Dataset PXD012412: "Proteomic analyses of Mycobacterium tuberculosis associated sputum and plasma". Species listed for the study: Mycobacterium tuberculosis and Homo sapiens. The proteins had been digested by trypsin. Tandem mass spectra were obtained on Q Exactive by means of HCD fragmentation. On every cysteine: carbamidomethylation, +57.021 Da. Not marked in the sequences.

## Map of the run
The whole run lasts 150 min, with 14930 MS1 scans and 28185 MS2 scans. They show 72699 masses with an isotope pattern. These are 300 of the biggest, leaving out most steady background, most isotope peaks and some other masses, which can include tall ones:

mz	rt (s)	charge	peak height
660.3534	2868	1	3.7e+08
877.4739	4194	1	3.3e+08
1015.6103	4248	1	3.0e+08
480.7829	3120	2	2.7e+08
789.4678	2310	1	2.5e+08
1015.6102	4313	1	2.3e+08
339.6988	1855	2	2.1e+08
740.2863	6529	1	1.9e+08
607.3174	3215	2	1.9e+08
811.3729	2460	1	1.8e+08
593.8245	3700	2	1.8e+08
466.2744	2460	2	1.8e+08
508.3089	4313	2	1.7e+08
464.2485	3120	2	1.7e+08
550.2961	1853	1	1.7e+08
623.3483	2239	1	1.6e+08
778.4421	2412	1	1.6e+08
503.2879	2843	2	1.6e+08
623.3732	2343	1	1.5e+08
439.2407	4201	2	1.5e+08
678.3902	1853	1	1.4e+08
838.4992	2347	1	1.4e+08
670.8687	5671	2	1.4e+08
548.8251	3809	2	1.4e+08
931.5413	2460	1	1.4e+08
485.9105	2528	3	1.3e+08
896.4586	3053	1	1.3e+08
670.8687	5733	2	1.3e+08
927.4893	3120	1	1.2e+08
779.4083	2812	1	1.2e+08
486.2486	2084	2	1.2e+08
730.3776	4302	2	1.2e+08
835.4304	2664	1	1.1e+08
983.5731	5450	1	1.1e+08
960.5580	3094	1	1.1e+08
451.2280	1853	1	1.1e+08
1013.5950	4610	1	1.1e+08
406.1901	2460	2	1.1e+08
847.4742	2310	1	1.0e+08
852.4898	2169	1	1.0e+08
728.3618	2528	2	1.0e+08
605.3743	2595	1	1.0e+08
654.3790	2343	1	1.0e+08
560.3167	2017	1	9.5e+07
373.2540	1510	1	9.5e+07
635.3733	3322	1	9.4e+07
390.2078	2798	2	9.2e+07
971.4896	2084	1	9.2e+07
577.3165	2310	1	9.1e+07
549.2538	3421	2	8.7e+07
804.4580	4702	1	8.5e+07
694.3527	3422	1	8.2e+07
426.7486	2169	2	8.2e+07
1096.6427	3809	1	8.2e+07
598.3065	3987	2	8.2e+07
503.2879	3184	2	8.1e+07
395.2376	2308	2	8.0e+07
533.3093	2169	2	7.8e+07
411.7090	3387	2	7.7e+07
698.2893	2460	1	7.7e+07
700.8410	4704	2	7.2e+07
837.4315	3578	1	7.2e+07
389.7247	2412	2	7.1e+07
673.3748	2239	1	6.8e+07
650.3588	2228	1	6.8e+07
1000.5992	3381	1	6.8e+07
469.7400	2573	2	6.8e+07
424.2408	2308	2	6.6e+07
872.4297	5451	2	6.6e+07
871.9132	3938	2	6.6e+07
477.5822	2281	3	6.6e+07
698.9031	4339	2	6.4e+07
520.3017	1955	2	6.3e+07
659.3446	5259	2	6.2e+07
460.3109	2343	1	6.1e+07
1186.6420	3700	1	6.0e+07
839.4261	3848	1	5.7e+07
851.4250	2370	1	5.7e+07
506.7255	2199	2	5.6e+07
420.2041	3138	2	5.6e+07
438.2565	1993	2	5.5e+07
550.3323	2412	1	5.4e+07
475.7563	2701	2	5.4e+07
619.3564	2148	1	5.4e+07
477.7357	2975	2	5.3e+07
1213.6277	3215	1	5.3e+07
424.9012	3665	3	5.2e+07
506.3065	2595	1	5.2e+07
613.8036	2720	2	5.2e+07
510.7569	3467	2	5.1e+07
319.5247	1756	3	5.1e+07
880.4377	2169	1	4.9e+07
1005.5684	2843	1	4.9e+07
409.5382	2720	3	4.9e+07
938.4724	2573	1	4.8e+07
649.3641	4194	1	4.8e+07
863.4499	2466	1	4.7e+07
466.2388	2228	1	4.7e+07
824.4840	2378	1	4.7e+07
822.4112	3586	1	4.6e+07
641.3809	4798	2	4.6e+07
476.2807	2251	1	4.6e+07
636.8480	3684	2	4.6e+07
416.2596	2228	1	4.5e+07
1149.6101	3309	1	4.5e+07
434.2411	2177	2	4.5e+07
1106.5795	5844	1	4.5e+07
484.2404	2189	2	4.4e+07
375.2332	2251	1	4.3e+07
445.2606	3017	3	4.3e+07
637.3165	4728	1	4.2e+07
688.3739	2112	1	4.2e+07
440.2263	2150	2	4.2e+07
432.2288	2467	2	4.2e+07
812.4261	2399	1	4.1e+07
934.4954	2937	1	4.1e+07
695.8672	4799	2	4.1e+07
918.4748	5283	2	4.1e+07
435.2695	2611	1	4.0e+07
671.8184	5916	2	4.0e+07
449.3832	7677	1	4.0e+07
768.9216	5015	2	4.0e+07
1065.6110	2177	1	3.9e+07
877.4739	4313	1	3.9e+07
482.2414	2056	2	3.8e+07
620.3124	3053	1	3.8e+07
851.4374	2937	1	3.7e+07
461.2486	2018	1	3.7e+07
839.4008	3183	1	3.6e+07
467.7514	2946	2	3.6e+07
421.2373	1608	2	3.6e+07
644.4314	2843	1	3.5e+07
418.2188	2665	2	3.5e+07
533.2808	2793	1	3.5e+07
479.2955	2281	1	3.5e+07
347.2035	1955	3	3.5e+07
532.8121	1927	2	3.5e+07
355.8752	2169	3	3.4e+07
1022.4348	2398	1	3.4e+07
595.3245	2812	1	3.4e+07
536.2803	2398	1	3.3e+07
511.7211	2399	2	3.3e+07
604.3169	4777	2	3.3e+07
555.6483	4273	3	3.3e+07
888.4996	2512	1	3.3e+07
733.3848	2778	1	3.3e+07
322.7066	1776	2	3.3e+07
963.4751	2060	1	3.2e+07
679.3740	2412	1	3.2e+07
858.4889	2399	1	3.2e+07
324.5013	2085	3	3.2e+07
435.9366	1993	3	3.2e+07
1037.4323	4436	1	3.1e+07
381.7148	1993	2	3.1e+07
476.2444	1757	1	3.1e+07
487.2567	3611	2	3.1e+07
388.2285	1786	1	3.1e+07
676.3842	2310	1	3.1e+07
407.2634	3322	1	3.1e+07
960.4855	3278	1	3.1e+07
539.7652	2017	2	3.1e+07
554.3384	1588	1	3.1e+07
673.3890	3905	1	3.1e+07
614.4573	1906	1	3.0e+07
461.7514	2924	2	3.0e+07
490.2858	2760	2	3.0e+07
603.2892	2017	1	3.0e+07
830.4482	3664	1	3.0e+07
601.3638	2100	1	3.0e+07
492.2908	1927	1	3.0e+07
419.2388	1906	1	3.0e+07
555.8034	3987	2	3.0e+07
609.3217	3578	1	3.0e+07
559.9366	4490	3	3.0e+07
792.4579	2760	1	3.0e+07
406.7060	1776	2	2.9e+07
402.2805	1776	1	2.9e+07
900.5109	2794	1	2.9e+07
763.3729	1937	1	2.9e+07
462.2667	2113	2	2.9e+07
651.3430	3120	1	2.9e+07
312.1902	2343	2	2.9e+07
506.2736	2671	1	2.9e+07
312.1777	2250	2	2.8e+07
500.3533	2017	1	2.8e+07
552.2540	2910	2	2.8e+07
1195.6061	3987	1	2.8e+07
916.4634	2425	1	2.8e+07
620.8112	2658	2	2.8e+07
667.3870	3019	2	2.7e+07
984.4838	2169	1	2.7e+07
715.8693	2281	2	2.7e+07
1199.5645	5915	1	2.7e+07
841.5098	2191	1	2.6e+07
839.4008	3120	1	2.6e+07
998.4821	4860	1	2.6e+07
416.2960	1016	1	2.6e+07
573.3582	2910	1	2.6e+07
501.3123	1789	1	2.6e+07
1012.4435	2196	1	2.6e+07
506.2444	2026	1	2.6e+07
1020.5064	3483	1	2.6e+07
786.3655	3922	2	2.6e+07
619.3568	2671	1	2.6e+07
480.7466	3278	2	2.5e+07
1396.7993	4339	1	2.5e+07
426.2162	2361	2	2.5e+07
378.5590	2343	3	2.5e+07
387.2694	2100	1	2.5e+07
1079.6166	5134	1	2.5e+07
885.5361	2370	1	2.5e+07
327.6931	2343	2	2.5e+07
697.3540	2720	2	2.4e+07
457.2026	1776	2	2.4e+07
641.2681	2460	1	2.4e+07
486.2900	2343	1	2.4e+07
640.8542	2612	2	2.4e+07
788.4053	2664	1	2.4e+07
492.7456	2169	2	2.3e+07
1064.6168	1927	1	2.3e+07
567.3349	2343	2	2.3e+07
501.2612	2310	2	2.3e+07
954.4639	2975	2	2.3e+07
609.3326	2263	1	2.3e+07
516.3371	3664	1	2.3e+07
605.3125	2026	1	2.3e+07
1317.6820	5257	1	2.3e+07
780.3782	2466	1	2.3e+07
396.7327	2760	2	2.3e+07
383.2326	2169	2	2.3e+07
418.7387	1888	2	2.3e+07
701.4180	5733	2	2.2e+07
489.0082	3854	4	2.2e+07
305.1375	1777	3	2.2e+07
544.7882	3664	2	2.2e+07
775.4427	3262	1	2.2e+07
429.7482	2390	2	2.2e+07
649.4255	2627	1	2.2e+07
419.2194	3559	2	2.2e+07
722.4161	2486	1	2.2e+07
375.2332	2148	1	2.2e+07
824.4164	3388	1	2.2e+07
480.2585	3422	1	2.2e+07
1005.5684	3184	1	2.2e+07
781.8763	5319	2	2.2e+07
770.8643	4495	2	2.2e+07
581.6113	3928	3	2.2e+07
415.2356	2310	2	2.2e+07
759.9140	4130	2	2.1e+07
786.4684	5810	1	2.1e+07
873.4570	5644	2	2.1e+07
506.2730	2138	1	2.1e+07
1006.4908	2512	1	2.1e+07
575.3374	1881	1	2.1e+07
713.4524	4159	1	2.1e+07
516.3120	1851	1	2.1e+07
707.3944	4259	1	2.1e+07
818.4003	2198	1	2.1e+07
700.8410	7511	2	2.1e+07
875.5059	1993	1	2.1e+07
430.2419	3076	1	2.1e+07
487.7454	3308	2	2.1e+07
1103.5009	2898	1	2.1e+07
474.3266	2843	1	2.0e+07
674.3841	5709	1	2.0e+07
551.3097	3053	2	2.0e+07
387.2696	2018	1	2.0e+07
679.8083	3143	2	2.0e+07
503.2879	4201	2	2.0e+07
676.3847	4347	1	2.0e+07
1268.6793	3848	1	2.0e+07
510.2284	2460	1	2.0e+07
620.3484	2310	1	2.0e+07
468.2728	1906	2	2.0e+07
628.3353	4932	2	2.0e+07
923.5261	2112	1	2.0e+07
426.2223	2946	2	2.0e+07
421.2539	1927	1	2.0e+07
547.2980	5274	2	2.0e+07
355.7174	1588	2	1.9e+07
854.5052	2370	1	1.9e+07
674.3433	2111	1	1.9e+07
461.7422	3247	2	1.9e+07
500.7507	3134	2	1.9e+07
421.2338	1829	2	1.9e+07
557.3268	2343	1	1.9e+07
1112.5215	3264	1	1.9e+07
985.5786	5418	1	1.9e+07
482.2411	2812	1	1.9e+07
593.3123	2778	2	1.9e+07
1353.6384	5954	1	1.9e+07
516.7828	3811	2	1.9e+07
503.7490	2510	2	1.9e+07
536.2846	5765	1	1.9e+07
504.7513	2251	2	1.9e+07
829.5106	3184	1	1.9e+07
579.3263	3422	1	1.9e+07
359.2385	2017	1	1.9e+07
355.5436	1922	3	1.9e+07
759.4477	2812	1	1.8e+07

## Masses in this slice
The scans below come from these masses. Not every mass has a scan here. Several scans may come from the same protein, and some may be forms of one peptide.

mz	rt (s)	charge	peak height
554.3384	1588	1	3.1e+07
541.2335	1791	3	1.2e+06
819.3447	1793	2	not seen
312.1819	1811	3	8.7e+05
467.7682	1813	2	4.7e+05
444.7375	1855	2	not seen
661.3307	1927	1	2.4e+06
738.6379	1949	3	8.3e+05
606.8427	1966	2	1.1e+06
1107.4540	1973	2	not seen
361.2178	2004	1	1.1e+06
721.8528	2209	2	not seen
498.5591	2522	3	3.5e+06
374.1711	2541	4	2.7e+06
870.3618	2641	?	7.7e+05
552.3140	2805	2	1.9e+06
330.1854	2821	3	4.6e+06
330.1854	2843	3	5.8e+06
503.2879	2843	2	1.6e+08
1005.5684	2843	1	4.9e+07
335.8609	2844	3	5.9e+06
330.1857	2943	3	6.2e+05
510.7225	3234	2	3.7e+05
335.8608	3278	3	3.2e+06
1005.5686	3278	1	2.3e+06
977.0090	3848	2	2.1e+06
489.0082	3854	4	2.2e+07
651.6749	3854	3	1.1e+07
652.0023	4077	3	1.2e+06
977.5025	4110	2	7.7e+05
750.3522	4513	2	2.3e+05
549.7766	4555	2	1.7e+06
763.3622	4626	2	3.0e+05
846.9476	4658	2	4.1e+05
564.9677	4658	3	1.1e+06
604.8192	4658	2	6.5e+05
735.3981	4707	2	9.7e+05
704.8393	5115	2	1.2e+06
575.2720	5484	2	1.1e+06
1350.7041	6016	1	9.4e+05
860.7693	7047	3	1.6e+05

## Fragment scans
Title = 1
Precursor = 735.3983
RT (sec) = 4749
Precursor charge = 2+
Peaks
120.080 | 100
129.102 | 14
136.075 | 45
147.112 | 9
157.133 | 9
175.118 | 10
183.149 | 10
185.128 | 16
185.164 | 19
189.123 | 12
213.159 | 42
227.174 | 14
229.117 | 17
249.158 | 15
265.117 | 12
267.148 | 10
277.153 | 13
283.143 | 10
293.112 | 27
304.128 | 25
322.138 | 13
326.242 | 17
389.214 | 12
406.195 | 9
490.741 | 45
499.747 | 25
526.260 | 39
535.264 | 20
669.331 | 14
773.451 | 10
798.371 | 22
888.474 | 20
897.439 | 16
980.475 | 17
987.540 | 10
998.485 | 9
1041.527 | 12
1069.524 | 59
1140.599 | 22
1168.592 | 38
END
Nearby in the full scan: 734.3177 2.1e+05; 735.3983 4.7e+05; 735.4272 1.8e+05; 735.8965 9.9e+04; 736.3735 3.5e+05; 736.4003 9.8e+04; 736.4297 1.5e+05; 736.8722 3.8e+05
Matches:
  SVRPNDEVTAVLAV (prob. 0.99)
Assigned peaks:
189.123: y2 +AV
669.331: b6
798.371: b7 +E
897.439: b8 +V
998.485: b9 +T
499.747: b9^2
1069.524: b10 +A
535.264: b10^2
1168.592: b11 +V
980.475: b9-18
490.741: b9-18^2
526.260: b10-18^2
1041.527: a10
1140.599: a11

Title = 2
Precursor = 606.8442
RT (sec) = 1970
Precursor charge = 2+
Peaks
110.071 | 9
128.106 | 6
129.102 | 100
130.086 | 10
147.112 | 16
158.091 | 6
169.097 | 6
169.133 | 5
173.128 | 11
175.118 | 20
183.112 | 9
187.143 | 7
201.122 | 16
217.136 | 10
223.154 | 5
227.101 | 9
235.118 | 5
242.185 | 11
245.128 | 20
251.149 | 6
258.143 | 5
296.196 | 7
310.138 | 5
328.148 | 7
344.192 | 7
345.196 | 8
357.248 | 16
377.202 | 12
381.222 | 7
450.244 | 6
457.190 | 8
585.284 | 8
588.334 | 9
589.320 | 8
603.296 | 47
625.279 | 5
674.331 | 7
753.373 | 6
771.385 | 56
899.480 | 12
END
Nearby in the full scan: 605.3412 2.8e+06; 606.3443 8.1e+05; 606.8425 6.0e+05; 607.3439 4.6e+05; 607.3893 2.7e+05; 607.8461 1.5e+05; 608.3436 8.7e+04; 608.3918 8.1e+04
Matches:
  VTIKPAPETEK (prob. 0.99)
Assigned peaks:
147.112: y1 +K
377.202: y3 +TE
603.296: y5 +PE
674.331: y6 +A
771.385: y7 +P
899.480: y8 +K
450.244: y8^2
201.122: b2 +VT
129.102: y1-18
130.086: y1-17
258.143: y2-18
585.284: y5-18
753.373: y7-18
183.112: b2-18
296.196: b3-18
173.128: a2
169.097: int(PA)
227.101: int(PE)
242.185: int(IK)
310.138: int(PET-18)
328.148: int(PET)
457.190: int(PETE)
625.279: int(PAPETE)

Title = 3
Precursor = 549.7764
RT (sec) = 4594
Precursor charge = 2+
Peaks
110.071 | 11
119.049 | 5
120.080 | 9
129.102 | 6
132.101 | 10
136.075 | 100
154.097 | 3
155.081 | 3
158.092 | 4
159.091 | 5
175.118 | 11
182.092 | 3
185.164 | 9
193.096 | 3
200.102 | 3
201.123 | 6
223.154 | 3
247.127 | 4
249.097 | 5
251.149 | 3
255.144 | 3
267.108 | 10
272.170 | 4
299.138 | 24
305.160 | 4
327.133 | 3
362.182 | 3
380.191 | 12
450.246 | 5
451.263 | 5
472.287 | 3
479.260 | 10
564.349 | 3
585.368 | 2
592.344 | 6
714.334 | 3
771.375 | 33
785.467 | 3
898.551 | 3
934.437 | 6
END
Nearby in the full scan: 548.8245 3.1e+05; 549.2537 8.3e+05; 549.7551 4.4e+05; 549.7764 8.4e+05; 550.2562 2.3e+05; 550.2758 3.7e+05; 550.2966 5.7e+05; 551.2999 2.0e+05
Matches:
  VIEHIMEDL (prob. 0.75)
Assigned peaks:
132.101: y1 +L
247.127: y2 +D
479.260: b4
592.344: b5 +I
185.164: a2
451.263: a4
564.349: a5
110.071: imm. H

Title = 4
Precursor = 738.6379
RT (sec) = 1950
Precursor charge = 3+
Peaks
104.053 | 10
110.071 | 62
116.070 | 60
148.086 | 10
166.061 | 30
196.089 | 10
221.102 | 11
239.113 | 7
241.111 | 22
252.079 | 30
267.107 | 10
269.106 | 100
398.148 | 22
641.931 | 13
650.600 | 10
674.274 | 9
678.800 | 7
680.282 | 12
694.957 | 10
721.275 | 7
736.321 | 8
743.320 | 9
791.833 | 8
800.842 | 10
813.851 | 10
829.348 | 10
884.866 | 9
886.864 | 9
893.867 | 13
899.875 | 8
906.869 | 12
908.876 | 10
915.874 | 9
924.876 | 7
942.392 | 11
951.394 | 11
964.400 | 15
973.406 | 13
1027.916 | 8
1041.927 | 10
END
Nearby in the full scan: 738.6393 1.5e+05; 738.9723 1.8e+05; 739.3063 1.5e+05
Matches:
  MHEGDEGPGHHHKPGLGEGTP plus a calcium ion in place of two protons (+37.947 Da), site not determined (prob. 0.40)
Assigned peaks:
116.070: y1 +P
908.876: y18^2
973.406: y19^2 +E
1041.927: y20^2 +H
694.957: y20^3
269.106: b2 +MH
398.148: b3 +E
813.851: y16-18^2
899.875: y18-18^2
964.400: y19-18^2
241.111: a2
239.113: int(HE-28)
267.107: int(HE)
104.053: imm. M
110.071: imm. H

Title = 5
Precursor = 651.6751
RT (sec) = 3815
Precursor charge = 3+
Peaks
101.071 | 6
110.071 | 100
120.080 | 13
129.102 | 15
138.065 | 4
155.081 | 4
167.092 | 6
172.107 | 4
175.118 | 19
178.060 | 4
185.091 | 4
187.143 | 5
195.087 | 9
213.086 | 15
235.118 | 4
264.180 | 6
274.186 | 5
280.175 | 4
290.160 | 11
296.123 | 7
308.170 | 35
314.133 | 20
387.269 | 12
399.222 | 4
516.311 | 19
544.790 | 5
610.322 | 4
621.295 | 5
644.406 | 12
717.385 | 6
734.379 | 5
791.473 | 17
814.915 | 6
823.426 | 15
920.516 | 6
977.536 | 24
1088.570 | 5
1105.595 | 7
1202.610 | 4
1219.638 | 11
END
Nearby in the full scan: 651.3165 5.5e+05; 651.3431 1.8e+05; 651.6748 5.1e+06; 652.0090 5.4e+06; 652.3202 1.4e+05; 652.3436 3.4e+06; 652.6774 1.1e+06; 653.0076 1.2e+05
Matches:
  LGHPDTLNQGEFKELVR (prob. 0.99)
Assigned peaks:
175.118: y1 +R
274.186: y2 +V
387.269: y3 +L
516.311: y4 +E
644.406: y5 +K
791.473: y6 +F
920.516: y7 +E
977.536: y8 +G
1105.595: y9 +Q
1219.638: y10 +N
610.322: y10^2
717.385: y12^2 +TL
823.426: y14^2 +PD
308.170: b3 +LGH
621.295: b6 +PDT
734.379: b7 +L
1088.570: y9-17
544.790: y9-17^2
1202.610: y10-17
814.915: y14-17^2
290.160: b3-18
280.175: a3
167.092: int(GH-28)
185.091: int(PD-28)
195.087: int(GH)
213.086: int(PD)
235.118: int(HP)
296.123: int(PDT-18)
314.133: int(PDT)
101.071: imm. Q
110.071: imm. H
120.080: imm. F

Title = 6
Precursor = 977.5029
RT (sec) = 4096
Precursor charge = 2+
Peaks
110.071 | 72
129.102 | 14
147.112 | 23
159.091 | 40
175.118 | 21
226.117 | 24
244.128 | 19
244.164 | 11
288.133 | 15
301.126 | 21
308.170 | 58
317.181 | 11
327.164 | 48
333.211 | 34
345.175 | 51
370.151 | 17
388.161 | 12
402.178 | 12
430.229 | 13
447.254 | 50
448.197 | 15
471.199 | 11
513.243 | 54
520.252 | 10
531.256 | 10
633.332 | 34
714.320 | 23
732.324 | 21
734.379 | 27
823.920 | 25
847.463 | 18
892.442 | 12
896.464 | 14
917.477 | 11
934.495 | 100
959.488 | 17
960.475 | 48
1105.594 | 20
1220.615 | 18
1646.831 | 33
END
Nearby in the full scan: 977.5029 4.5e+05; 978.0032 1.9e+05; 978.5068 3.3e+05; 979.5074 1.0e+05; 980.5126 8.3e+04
Compared with scan 5, this peptide measures about 0.99 Da heavier. Recurring here: scan 5's b3, b7, y1 and y9. Shifted by that mass, divided by the ion's charge: scan 5's y10 to 1220.615, y14^2 to 823.920.
Matches:
  LGHPDTLN[+0.9840]QGEFKELVR (prob. 0.85)
Assigned peaks:
175.118: y1 +R
1105.594: y9
1220.615: y10 +N[+0.9840]
1646.831: y14
823.920: y14^2
892.442: y15^2 +H
308.170: b3 +LGH
520.252: b5 +PD
734.379: b7 +TL
110.071: imm. H

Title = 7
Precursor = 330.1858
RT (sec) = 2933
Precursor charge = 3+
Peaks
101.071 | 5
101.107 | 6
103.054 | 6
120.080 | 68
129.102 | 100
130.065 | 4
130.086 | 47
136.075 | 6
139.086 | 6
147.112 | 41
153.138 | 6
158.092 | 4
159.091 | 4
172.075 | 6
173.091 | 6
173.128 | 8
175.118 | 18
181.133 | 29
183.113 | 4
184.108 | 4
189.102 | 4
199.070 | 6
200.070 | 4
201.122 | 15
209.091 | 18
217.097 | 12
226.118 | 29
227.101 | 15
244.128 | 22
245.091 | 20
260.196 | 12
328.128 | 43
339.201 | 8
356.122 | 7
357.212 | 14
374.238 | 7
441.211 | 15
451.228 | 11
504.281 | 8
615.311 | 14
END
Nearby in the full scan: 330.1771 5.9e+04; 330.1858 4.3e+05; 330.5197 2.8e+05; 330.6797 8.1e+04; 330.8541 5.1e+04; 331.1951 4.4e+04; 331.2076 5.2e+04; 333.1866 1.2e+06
Matches:
  KDLQN[-17.0265]FLK (prob. 0.55)
  KDLQ[-17.0265]NFLK (prob. 0.20)
These differ only in where the modification sits.
Assigned peaks, assuming the first:
147.112: y1 +K
260.196: y2 +L
504.281: y4 +N[-17.0265]F
244.128: b2 +KD
357.212: b3 +L
129.102: y1-18
130.086: y1-17
615.311: y5-17
226.118: b2-18
227.101: b2-17
339.201: b3-18
101.107: a1
217.097: int(N[-17.0265]F-28)
245.091: int(N[-17.0265]F)
101.071: imm. Q
120.080: imm. F

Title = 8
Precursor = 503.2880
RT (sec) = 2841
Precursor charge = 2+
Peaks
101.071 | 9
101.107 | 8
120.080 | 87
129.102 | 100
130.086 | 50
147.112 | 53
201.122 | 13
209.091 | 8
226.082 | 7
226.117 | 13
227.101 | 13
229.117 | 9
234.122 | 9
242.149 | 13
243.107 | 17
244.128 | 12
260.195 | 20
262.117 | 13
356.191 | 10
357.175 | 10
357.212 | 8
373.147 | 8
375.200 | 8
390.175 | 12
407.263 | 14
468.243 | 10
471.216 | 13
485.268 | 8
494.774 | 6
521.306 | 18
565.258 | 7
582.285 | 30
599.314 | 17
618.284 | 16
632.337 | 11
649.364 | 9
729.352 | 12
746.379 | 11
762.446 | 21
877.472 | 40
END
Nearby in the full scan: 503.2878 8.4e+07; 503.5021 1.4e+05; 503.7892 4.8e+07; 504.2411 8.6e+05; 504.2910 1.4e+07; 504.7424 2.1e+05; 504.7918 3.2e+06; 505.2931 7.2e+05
Matches:
  KDLQNFLK (prob. 0.99)
Assigned peaks:
147.112: y1 +K
260.195: y2 +L
407.263: y3 +F
521.306: y4 +N
649.364: y5 +Q
762.446: y6 +L
877.472: y7 +D
244.128: b2 +KD
357.212: b3 +L
485.268: b4 +Q
599.314: b5 +N
746.379: b6 +F
129.102: y1-18
130.086: y1-17
632.337: y5-17
226.117: b2-18
227.101: b2-17
468.243: b4-17
582.285: b5-17
729.352: b6-17
101.107: a1
494.774: precursor-17^2
201.122: int(DL-28)
229.117: int(DL)
234.122: int(NF-28)
242.149: int(LQ)
243.107: int(QN)
262.117: int(NF)
356.191: int(LQN)
357.175: int(DLQ)
375.200: int(NFL)
390.175: int(QNF)
471.216: int(DLQN)
101.071: imm. Q
120.080: imm. F

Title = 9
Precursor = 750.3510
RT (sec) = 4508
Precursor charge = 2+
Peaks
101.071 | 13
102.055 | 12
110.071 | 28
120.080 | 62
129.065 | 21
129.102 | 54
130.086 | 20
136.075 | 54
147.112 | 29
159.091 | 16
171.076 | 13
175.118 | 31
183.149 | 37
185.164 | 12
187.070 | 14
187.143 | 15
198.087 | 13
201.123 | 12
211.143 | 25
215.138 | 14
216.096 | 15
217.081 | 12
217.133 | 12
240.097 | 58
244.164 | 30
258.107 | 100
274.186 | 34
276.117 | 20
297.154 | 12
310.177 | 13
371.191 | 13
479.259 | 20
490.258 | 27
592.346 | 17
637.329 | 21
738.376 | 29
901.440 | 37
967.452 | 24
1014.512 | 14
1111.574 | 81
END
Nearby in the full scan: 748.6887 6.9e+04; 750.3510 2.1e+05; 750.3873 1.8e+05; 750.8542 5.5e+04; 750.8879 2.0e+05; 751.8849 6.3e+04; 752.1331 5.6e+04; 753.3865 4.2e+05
Matches:
  VIEHIMEDLDTNA (prob. 0.70)
Assigned peaks:
479.259: b4
592.346: b5 +I
967.452: b8 +MED
187.070: y2-17
185.164: a2
102.055: imm. E
110.071: imm. H

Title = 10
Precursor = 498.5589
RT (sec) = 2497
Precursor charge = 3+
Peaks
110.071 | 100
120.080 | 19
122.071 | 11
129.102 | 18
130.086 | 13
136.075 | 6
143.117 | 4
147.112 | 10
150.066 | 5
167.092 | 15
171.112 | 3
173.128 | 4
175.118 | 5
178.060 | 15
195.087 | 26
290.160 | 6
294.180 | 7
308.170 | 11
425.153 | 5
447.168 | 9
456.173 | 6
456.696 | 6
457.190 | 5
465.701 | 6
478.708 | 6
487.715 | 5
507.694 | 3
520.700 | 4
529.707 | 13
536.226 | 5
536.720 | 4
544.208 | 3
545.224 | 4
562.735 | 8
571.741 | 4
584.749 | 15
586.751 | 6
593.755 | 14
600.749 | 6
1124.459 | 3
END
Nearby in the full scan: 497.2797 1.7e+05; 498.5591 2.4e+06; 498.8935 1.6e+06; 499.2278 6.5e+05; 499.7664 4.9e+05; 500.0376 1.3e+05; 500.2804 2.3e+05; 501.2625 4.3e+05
Matches:
  LGHPDTLNQGEFK with a calcium ion in place of two protons (+37.947 Da) (unlocalised) (prob. 0.90)
Assigned peaks:
147.112: y1 +K
294.180: y2 +F
545.224: y9^2
593.755: y10^2 +P
171.112: b2 +LG
308.170: b3 +H
536.226: b10^2
600.749: b11^2 +E
129.102: y1-18
130.086: y1-17
536.720: y9-17^2
584.749: y10-18^2
290.160: b3-18
143.117: a2
167.092: int(GH-28)
195.087: int(GH)
110.071: imm. H
120.080: imm. F

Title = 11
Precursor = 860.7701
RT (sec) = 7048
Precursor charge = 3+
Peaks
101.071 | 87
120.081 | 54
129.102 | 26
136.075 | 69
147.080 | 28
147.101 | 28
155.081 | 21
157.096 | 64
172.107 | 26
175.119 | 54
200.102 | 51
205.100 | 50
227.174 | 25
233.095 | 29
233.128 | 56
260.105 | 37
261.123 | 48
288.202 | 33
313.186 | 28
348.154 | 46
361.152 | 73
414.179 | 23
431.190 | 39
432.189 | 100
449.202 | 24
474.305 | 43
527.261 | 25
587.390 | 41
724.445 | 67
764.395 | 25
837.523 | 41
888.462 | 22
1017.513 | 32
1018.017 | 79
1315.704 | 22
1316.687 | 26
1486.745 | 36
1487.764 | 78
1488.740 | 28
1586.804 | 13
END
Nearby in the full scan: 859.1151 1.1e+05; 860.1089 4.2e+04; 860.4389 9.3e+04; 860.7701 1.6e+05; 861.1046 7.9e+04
Matches: no peptide assigned

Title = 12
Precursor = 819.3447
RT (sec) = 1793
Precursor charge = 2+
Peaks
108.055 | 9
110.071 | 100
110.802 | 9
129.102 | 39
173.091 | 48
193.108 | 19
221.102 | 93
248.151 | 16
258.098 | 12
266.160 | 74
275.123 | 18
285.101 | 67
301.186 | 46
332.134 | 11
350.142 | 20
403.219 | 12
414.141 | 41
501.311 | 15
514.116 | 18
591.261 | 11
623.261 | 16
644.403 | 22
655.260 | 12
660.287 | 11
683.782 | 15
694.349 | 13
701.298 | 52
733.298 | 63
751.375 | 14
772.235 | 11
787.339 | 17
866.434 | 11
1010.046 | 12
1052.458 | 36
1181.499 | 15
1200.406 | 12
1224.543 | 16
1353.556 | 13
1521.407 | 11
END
Matches:
  M[+15.9949]HEGDEGPGHHHKPG (prob. 0.80)
Assigned peaks:
173.091: y2 +PG
301.186: y3 +K
866.434: y8
1224.543: y12
285.101: b2 +M[+15.9949]H
414.141: b3 +E
733.298: b13^2
221.102: b2-64
350.142: b3-64
787.339: precursor-64^2
403.219: int(HHK)
694.349: int(PGHHHK)
110.071: imm. H

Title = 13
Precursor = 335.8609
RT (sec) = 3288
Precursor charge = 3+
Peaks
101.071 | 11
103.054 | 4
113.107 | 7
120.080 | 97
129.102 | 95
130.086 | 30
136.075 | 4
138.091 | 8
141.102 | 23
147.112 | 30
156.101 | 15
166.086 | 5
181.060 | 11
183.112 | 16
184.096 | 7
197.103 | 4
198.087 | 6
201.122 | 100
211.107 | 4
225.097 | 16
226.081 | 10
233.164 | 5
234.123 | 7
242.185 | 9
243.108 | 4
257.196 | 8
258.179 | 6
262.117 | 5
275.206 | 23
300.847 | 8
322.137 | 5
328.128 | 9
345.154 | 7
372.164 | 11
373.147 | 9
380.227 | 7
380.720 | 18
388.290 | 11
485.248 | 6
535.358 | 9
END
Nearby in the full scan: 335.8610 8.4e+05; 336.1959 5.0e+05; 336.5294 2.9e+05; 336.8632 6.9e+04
Matches:
  DLQNFLKK (prob. 0.99)
Assigned peaks:
147.112: y1 +K
275.206: y2 +K
388.290: y3 +L
535.358: y4 +F
129.102: y1-18
130.086: y1-17
257.196: y2-18
258.179: y2-17
380.720: y6-17^2
211.107: b2-18
201.122: a2
234.123: int(NF-28)
242.185: int(LK)
243.108: int(QN)
262.117: int(NF)
101.071: imm. Q
120.080: imm. F

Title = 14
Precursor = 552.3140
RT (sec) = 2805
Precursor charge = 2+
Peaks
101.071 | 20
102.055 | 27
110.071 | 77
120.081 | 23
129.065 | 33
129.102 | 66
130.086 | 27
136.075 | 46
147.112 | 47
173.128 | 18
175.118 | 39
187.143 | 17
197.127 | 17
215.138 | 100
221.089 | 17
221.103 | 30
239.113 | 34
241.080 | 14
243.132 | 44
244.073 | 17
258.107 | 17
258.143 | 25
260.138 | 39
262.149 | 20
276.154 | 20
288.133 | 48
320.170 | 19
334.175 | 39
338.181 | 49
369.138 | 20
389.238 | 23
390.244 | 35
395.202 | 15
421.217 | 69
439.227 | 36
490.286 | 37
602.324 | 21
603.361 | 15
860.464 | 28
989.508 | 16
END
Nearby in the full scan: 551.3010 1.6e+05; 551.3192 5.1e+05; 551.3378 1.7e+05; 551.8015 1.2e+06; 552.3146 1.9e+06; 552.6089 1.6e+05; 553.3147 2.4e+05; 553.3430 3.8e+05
Matches: none found

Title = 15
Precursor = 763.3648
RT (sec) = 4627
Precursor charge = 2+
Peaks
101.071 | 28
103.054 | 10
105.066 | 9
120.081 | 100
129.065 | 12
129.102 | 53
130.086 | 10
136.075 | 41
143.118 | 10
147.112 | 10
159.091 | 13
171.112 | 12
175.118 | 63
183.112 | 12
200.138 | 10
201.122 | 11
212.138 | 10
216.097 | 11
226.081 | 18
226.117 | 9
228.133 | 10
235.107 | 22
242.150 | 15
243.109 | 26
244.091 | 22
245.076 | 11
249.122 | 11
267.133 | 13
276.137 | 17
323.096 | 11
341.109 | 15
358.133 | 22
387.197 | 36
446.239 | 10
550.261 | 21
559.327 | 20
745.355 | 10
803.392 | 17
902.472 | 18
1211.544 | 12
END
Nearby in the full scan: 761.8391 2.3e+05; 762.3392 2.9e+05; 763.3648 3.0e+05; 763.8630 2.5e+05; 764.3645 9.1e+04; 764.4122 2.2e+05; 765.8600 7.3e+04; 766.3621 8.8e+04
Matches:
  M[+15.9949]KGLIDEVNQDFT (prob. 0.90)
Assigned peaks:
267.133: y2 +FT
276.137: b2 +M[+15.9949]K
446.239: b4 +GL
559.327: b5 +I
803.392: b7 +DE
902.472: b8 +V
249.122: y2-18
212.138: b2-64
358.133: int(NQD)
101.071: imm. Q
120.081: imm. F

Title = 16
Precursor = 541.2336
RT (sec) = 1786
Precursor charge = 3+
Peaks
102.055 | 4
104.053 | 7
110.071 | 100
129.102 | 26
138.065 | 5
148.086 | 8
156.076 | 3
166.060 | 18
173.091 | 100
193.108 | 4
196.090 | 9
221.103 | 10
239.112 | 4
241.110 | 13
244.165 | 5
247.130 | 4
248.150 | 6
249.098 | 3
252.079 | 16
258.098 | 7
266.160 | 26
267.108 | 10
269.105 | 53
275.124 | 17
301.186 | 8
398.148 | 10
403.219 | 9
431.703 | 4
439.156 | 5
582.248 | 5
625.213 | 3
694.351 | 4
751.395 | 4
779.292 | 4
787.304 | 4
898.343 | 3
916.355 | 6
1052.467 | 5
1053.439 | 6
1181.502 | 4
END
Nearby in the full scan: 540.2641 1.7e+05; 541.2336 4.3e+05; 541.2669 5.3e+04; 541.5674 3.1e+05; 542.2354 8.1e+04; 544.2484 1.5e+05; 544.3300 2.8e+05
Matches:
  MHEGDEGPGHHHKPG (prob. 0.55)
Assigned peaks:
173.091: y2 +PG
301.186: y3 +K
269.105: b2 +MH
398.148: b3 +E
241.110: a2
239.112: int(HE-28)
247.130: int(HH-28)
249.098: int(HE-18)
266.160: int(HK)
267.108: int(HE)
275.124: int(HH)
403.219: int(HHK)
439.156: int(HEGD)
694.351: int(PGHHHK)
102.055: imm. E
104.053: imm. M
110.071: imm. H

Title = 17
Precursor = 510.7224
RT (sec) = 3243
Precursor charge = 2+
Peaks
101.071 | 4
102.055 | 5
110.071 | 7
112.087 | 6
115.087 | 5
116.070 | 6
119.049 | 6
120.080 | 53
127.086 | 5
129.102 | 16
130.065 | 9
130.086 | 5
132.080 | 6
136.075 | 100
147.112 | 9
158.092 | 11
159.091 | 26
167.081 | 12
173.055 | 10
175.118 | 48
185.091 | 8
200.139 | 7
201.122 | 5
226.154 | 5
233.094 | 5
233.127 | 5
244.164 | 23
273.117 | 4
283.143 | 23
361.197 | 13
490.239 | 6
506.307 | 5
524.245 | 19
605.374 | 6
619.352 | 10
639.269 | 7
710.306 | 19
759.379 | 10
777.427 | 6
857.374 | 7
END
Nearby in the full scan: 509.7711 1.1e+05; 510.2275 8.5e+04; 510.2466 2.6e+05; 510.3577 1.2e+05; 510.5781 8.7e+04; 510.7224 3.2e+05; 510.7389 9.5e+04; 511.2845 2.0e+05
Matches:
  YFADSFDR (prob. 0.99)
Assigned peaks:
175.118: y1 +R
524.245: y4 +SFD
639.269: y5 +D
710.306: y6 +A
857.374: y7 +F
158.092: y1-17
273.117: y2-17
283.143: a2
112.087: imm. R-17
120.080: imm. F
136.075: imm. Y

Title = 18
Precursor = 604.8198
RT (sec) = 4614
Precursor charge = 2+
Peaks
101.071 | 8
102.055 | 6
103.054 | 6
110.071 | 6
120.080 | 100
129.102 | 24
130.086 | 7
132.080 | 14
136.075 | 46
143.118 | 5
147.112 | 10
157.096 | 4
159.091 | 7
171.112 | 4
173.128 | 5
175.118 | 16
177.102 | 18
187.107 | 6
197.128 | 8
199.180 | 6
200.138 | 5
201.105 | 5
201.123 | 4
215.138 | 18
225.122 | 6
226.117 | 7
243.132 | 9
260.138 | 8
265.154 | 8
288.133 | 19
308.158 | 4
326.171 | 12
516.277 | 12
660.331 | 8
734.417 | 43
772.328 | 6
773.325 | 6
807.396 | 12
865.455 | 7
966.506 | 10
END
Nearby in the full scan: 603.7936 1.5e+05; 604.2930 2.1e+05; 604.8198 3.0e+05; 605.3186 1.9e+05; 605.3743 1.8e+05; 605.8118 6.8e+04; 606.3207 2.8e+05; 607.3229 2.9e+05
Matches:
  ELTMPYSVIR (prob. 0.80)
Assigned peaks:
175.118: y1 +R
734.417: y6
865.455: y7 +M
966.506: y8 +T
243.132: b2 +EL
225.122: b2-18
326.171: b3-18
102.055: a1
215.138: a2
136.075: imm. Y

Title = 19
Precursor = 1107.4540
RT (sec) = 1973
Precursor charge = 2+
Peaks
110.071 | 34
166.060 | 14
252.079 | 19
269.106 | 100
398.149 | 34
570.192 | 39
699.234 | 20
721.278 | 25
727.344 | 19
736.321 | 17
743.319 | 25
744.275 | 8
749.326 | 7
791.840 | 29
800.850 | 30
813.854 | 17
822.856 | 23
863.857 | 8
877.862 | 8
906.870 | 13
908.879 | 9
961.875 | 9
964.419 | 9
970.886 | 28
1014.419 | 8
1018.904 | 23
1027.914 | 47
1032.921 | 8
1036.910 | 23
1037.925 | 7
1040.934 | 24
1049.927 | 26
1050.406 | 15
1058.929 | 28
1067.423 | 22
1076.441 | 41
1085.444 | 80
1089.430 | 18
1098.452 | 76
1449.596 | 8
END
Matches:
  MHEGDEGPGHHHKPGLGEGTP with a calcium ion in place of two protons (+37.947 Da); the site is not settled (prob. 0.40)
Assigned peaks:
822.856: y16^2
908.879: y18^2 +GD
269.106: b2 +MH
398.149: b3 +E
570.192: b5 +GD
699.234: b6 +E
1449.596: b13
970.886: b18^2
1049.927: b20^2 +GT
749.326: y15-18^2
813.854: y16-18^2
1032.921: y20-18^2
961.875: b18-18^2
1098.452: precursor-18^2
110.071: imm. H

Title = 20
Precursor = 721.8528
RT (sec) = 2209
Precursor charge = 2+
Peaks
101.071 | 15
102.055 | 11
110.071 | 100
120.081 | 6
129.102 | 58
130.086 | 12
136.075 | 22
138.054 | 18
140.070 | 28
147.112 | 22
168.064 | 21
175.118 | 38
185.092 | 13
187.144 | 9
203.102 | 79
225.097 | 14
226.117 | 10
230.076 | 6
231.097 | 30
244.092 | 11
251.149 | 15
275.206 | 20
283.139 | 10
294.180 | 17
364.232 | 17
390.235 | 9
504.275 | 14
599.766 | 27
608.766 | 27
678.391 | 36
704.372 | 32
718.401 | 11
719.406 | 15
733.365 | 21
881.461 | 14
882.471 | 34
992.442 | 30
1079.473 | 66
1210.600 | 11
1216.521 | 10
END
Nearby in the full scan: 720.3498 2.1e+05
Matches:
  ILHSGSDMVQAER (prob. 0.90)
Assigned peaks:
175.118: y1 +R
733.365: y6
992.442: y9 +GSD
1079.473: y10 +S
1216.521: y11 +H
608.766: y11^2
364.232: b3 +ILH
599.766: y11-18^2
101.071: imm. Q
102.055: imm. E
110.071: imm. H

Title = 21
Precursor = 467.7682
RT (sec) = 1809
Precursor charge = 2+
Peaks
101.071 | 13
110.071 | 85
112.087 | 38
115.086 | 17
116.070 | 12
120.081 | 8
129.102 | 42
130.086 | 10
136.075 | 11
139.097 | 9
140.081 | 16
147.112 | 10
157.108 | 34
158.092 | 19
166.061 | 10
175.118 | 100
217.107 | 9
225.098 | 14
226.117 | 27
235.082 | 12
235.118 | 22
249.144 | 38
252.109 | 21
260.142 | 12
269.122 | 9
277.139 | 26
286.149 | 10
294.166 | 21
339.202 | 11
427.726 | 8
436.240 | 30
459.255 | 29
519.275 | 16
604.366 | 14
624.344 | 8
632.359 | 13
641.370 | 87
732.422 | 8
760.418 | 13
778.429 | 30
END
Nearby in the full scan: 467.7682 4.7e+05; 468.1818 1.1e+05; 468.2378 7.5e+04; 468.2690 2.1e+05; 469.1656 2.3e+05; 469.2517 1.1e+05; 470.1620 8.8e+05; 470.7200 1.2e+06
Matches:
  RHPQLQR (prob. 0.99)
Assigned peaks:
175.118: y1 +R
641.370: y5
778.429: y6 +H
294.166: b2 +RH
519.275: b4 +PQ
260.142: b4^2
632.359: b5 +L
760.418: b6 +Q
157.108: y1-18
158.092: y1-17
286.149: y2-17
624.344: y5-17
277.139: b2-17
604.366: a5
732.422: a6
459.255: precursor-17^2
226.117: int(PQ)
235.118: int(HP)
339.202: int(PQL)
101.071: imm. Q
110.071: imm. H
112.087: imm. R-17

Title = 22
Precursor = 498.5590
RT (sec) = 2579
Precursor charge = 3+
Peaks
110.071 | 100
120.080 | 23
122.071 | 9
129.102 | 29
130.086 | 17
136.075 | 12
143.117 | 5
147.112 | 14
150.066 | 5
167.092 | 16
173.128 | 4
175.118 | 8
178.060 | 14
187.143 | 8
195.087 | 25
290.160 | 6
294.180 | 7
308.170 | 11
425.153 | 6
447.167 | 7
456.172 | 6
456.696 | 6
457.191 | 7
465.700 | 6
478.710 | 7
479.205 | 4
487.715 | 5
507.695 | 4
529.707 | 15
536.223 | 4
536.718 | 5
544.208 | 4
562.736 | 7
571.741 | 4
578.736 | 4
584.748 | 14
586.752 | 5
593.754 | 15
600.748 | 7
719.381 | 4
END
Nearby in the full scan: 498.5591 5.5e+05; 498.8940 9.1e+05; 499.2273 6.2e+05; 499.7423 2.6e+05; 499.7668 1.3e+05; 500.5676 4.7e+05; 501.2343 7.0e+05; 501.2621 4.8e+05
Matches:
  LGHPDTLNQGEFK + a calcium ion in place of two protons (+37.947 Da) (site open) (prob. 0.40)
Assigned peaks:
147.112: y1 +K
294.180: y2 +F
487.715: y8^2
593.754: y10^2 +PD
308.170: b3 +LGH
600.748: b11^2
129.102: y1-18
130.086: y1-17
478.710: y8-18^2
479.205: y8-17^2
536.223: y9-18^2
536.718: y9-17^2
584.748: y10-18^2
290.160: b3-18
143.117: a2
167.092: int(GH-28)
195.087: int(GH)
110.071: imm. H
120.080: imm. F

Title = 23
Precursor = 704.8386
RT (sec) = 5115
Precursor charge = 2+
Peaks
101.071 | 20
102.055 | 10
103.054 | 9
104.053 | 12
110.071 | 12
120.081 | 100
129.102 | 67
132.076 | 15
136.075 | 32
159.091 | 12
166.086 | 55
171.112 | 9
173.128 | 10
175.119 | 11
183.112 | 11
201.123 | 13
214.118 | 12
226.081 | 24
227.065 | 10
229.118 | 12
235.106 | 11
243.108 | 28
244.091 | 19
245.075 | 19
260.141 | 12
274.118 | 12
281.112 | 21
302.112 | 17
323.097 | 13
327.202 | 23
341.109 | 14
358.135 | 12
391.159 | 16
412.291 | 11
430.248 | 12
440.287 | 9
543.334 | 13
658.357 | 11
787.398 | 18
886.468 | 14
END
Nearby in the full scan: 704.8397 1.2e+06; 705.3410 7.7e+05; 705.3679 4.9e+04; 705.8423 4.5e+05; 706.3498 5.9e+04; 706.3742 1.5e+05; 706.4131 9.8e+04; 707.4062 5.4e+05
Matches:
  MKGLIDEVNQDF (prob. 0.99)
Assigned peaks:
166.086: y1 +F
281.112: y2 +D
260.141: b2 +MK
430.248: b4 +GL
543.334: b5 +I
658.357: b6 +D
787.398: b7 +E
886.468: b8 +V
391.159: y3-18
358.135: int(NQD)
412.291: int(KGLI)
101.071: imm. Q
102.055: imm. E
104.053: imm. M
120.081: imm. F

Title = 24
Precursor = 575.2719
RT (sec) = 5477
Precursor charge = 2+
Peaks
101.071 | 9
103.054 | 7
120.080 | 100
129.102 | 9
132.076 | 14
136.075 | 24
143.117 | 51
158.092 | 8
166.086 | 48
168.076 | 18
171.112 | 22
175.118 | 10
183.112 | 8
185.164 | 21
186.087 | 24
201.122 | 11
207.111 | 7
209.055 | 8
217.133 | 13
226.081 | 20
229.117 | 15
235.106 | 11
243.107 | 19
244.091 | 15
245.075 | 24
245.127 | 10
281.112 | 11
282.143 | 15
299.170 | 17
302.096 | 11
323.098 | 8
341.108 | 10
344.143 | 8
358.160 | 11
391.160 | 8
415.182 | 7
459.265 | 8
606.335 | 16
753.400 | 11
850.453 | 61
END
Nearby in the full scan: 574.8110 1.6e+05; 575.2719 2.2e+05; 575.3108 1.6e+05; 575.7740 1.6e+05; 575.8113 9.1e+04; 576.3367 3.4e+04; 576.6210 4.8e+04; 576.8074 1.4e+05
Matches:
  GLIDEVNQDF (prob. 0.45)
Assigned peaks:
166.086: y1 +F
281.112: y2 +D
171.112: b2 +GL
391.160: y3-18
143.117: a2
344.143: int(DEV)
358.160: int(IDE)
101.071: imm. Q
120.080: imm. F

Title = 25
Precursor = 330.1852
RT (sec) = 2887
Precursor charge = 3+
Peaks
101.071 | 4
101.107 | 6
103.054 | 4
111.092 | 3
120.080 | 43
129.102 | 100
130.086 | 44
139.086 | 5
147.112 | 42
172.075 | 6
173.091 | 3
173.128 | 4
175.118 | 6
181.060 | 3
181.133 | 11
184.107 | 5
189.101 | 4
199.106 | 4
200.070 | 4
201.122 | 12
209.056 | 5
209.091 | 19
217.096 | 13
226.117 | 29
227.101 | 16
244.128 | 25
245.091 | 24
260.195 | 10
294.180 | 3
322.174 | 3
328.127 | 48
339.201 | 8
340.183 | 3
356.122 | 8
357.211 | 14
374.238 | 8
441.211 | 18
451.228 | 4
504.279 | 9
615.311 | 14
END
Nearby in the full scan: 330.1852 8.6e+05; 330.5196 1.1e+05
Relative to scan 8, the neutral mass is about 17.03 Da lighter. Recurring here: scan 8's b2, b3, y1 and y2. Moved by the same mass: scan 8's y4 to 504.279.
Matches:
  KDLQN[-17.0265]FLK (prob. 0.55)
  KDLQ[-17.0265]NFLK (prob. 0.15)
These differ only in where the modification sits.
Assigned peaks, assuming the first:
147.112: y1 +K
260.195: y2 +L
504.279: y4 +N[-17.0265]F
244.128: b2 +KD
357.211: b3 +L
129.102: y1-18
130.086: y1-17
615.311: y5-17
226.117: b2-18
227.101: b2-17
339.201: b3-18
340.183: b3-17
101.107: a1
217.096: int(N[-17.0265]F-28)
245.091: int(N[-17.0265]F)
101.071: imm. Q
120.080: imm. F

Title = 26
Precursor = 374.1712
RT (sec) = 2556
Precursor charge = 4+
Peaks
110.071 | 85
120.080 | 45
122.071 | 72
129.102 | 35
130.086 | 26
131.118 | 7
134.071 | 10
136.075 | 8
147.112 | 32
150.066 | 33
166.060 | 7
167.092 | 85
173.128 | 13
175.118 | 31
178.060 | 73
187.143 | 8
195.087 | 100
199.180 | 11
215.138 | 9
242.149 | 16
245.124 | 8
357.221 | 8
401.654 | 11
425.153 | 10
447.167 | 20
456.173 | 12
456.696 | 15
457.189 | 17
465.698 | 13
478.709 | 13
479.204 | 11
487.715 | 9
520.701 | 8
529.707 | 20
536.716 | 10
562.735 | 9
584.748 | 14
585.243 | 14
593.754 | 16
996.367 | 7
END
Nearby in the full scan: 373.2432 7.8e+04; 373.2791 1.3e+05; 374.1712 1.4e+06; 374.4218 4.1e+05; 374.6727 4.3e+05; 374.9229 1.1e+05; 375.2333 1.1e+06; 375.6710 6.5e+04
Matches:
  LGHPDTLNQGEFK and a calcium ion in place of two protons (+37.947 Da), position not fixed by the fragments (prob. 0.30)
Assigned peaks:
147.112: y1 +K
487.715: y8^2
593.754: y10^2 +PD
129.102: y1-18
130.086: y1-17
478.709: y8-18^2
479.204: y8-17^2
536.716: y9-17^2
584.748: y10-18^2
585.243: y10-17^2
110.071: imm. H
120.080: imm. F

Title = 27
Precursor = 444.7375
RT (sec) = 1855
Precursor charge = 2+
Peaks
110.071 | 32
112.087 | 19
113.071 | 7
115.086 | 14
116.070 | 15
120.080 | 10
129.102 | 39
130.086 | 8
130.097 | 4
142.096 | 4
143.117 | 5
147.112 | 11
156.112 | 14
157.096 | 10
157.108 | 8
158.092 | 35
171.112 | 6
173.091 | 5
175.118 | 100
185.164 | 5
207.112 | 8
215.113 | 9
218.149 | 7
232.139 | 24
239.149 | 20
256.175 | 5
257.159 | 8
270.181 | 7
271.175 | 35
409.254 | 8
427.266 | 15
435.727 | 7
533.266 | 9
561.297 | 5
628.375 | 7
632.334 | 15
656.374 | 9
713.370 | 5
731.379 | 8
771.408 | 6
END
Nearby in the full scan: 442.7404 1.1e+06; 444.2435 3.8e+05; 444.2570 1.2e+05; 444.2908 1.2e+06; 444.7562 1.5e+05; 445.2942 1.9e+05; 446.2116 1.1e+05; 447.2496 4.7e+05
Matches: unidentified

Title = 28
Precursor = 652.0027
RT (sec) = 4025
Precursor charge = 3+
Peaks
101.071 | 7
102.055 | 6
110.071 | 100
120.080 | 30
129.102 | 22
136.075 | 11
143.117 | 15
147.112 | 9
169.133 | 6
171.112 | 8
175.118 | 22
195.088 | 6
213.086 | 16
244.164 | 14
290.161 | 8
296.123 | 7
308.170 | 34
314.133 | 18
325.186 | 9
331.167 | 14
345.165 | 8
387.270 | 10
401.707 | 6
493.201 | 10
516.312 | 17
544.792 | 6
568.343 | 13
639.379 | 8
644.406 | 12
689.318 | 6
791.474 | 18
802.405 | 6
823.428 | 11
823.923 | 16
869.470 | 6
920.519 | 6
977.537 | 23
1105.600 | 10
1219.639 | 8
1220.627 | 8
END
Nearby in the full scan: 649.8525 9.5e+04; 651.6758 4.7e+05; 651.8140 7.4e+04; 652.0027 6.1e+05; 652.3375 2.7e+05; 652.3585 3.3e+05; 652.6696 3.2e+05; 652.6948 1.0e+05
Same neutral mass as scan 6, in a different charge state. Shared peaks include scan 6's b3, y1, y9, y10 and y14^2.
Matches:
  LGHPDTLN[+0.9840]QGEFKELVR (prob. 0.80)
Assigned peaks:
175.118: y1 +R
387.270: y3 +LV
516.312: y4 +E
644.406: y5 +K
791.474: y6 +F
920.519: y7 +E
977.537: y8 +G
1105.600: y9 +Q
1220.627: y10 +N[+0.9840]
823.923: y14^2
171.112: b2 +LG
308.170: b3 +H
544.792: y9-17^2
290.161: b3-18
143.117: a2
195.088: int(GH)
213.086: int(PD)
296.123: int(PDT-18)
314.133: int(PDT)
101.071: imm. Q
102.055: imm. E
110.071: imm. H
120.080: imm. F

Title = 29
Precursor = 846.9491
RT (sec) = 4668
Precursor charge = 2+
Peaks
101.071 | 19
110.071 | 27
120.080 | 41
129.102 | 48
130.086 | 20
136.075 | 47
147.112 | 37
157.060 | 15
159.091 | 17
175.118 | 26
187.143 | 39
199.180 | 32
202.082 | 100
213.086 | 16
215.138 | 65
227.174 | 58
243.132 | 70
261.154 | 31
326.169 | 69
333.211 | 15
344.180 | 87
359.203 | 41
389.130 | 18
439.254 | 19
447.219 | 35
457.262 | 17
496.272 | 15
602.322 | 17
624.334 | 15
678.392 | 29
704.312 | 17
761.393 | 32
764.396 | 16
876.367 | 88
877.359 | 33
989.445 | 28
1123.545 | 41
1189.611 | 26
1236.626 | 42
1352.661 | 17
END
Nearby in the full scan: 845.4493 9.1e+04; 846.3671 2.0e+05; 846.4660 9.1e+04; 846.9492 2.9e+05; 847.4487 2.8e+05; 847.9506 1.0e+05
Matches:
  IETIINTFHQYSVK (prob. 0.99)
Assigned peaks:
147.112: y1 +K
333.211: y3 +SV
496.272: y4 +Y
624.334: y5 +Q
761.393: y6 +H
1123.545: y9 +NTF
1236.626: y10 +I
243.132: b2 +IE
344.180: b3 +T
457.262: b4 +I
129.102: y1-18
130.086: y1-17
326.169: b3-18
439.254: b4-18
215.138: a2
199.180: int(II-28)
227.174: int(II)
101.071: imm. Q
110.071: imm. H
120.080: imm. F
136.075: imm. Y

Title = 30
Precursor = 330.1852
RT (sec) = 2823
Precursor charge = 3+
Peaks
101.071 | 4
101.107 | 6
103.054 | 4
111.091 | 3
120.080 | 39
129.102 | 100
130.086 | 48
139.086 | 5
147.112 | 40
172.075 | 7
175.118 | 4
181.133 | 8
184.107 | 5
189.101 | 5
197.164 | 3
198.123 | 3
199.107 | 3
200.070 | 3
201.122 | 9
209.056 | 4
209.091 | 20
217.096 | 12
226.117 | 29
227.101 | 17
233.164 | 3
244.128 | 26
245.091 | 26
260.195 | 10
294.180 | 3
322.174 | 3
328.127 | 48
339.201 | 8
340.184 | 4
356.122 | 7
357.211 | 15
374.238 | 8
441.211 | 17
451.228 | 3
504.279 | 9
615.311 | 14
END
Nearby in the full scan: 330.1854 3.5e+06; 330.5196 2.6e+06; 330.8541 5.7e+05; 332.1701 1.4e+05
Compared with scan 8, the neutral mass is about 17.03 Da lighter. Shared peaks include that scan's b2, b3, y1 and y2. Moved by the same mass: that scan's y4 to 504.279.
Matches:
  KDLQN[-17.0265]FLK (prob. 0.55)
  KDLQ[-17.0265]NFLK (prob. 0.15)
These differ only in where the modification sits.
Assigned peaks, assuming the first:
147.112: y1 +K
260.195: y2 +L
504.279: y4 +N[-17.0265]F
244.128: b2 +KD
357.211: b3 +L
129.102: y1-18
130.086: y1-17
615.311: y5-17
226.117: b2-18
227.101: b2-17
339.201: b3-18
340.184: b3-17
101.107: a1
217.096: int(N[-17.0265]F-28)
245.091: int(N[-17.0265]F)
101.071: imm. Q
120.080: imm. F

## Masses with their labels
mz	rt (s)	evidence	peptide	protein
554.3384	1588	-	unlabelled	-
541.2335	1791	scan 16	MHEGDEGPGHHHKPG (uncertain)	S100A9, if the peptide is right
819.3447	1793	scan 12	M[+15.9949]HEGDEGPGHHHKPG (uncertain)	S100A9, if the peptide is right
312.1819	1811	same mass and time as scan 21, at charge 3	RHPQLQR	MMP8
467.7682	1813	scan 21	RHPQLQR	MMP8
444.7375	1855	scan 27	unlabelled	-
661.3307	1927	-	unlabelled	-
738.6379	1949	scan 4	MHEGDEGPGHHHKPGLGEGTP plus a calcium ion in place of two protons (+37.947 Da), site not determined (only a guess)	S100A9, if the peptide is right
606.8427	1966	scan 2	VTIKPAPETEK	C3
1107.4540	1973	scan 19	MHEGDEGPGHHHKPGLGEGTP with a calcium ion in place of two protons (+37.947 Da) (unlocalised) (only a guess)	S100A9, if the peptide is right
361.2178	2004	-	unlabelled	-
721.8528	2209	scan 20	ILHSGSDMVQAER	C3
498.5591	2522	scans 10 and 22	LGHPDTLNQGEFK plus a calcium ion in place of two protons (+37.947 Da), site not determined	S100A9
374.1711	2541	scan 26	LGHPDTLNQGEFK, carrying a calcium ion in place of two protons (+37.947 Da) at an undetermined site (only a guess)	S100A9, if the peptide is right
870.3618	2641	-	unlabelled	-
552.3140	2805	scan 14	unlabelled	-
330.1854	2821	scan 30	KDLQN[-17.0265]FLK (uncertain)	S100A9, if the peptide is right
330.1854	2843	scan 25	KDLQN[-17.0265]FLK (uncertain)	S100A9, if the peptide is right
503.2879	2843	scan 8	KDLQNFLK	S100A9
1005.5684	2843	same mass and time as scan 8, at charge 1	KDLQNFLK	S100A9
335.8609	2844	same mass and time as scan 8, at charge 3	KDLQNFLK	S100A9
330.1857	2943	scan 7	KDLQN[-17.0265]FLK (uncertain)	S100A9, if the peptide is right
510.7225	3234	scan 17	YFADSFDR	CANX
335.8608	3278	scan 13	DLQNFLKK	S100A9
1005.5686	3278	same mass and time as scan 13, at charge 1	DLQNFLKK	S100A9
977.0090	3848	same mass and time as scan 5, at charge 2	LGHPDTLNQGEFKELVR	S100A9
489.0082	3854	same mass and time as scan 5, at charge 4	LGHPDTLNQGEFKELVR	S100A9
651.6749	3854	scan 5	LGHPDTLNQGEFKELVR	S100A9
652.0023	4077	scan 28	LGHPDTLN[+0.9840]QGEFKELVR (uncertain)	S100A9, if the peptide is right
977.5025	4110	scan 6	LGHPDTLN[+0.9840]QGEFKELVR	S100A9
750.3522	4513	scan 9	VIEHIMEDLDTNA (uncertain)	S100A9, if the peptide is right
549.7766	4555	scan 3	VIEHIMEDL (uncertain)	S100A9, if the peptide is right
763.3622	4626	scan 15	M[+15.9949]KGLIDEVNQDFT	FGA
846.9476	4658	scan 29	IETIINTFHQYSVK	S100A9
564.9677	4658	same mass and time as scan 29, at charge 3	IETIINTFHQYSVK	S100A9
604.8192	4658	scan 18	ELTMPYSVIR (uncertain)	A2M (or a close relative), if the peptide is right
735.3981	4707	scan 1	SVRPNDEVTAVLAV	PIP
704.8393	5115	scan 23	MKGLIDEVNQDF	FGA
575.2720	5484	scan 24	GLIDEVNQDF (only a guess)	FGA, if the peptide is right
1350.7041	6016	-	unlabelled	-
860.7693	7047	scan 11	unlabelled	-

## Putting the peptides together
- Scans 2 and 20: 2 peptides of Complement C3 (C3, P01024). These scans cover residues 331-343 and 1365-1375 of its 1663 residues.
- Scans 5, 6, 8, 10, 13 and 29: 5 peptides of Protein S100-A9 (S100A9, P06702). These scans cover residues 12-51 of its 114 residues. Scans 3, 4, 7, 9, 12, 16, 19, 22, 25, 26, 28 and 30 may belong here too.
- Scans 15 and 23: 2 peptides of Fibrinogen alpha chain (FGA, P02671). These scans cover residues 70-82 of its 866 residues. Scan 24 may belong here too.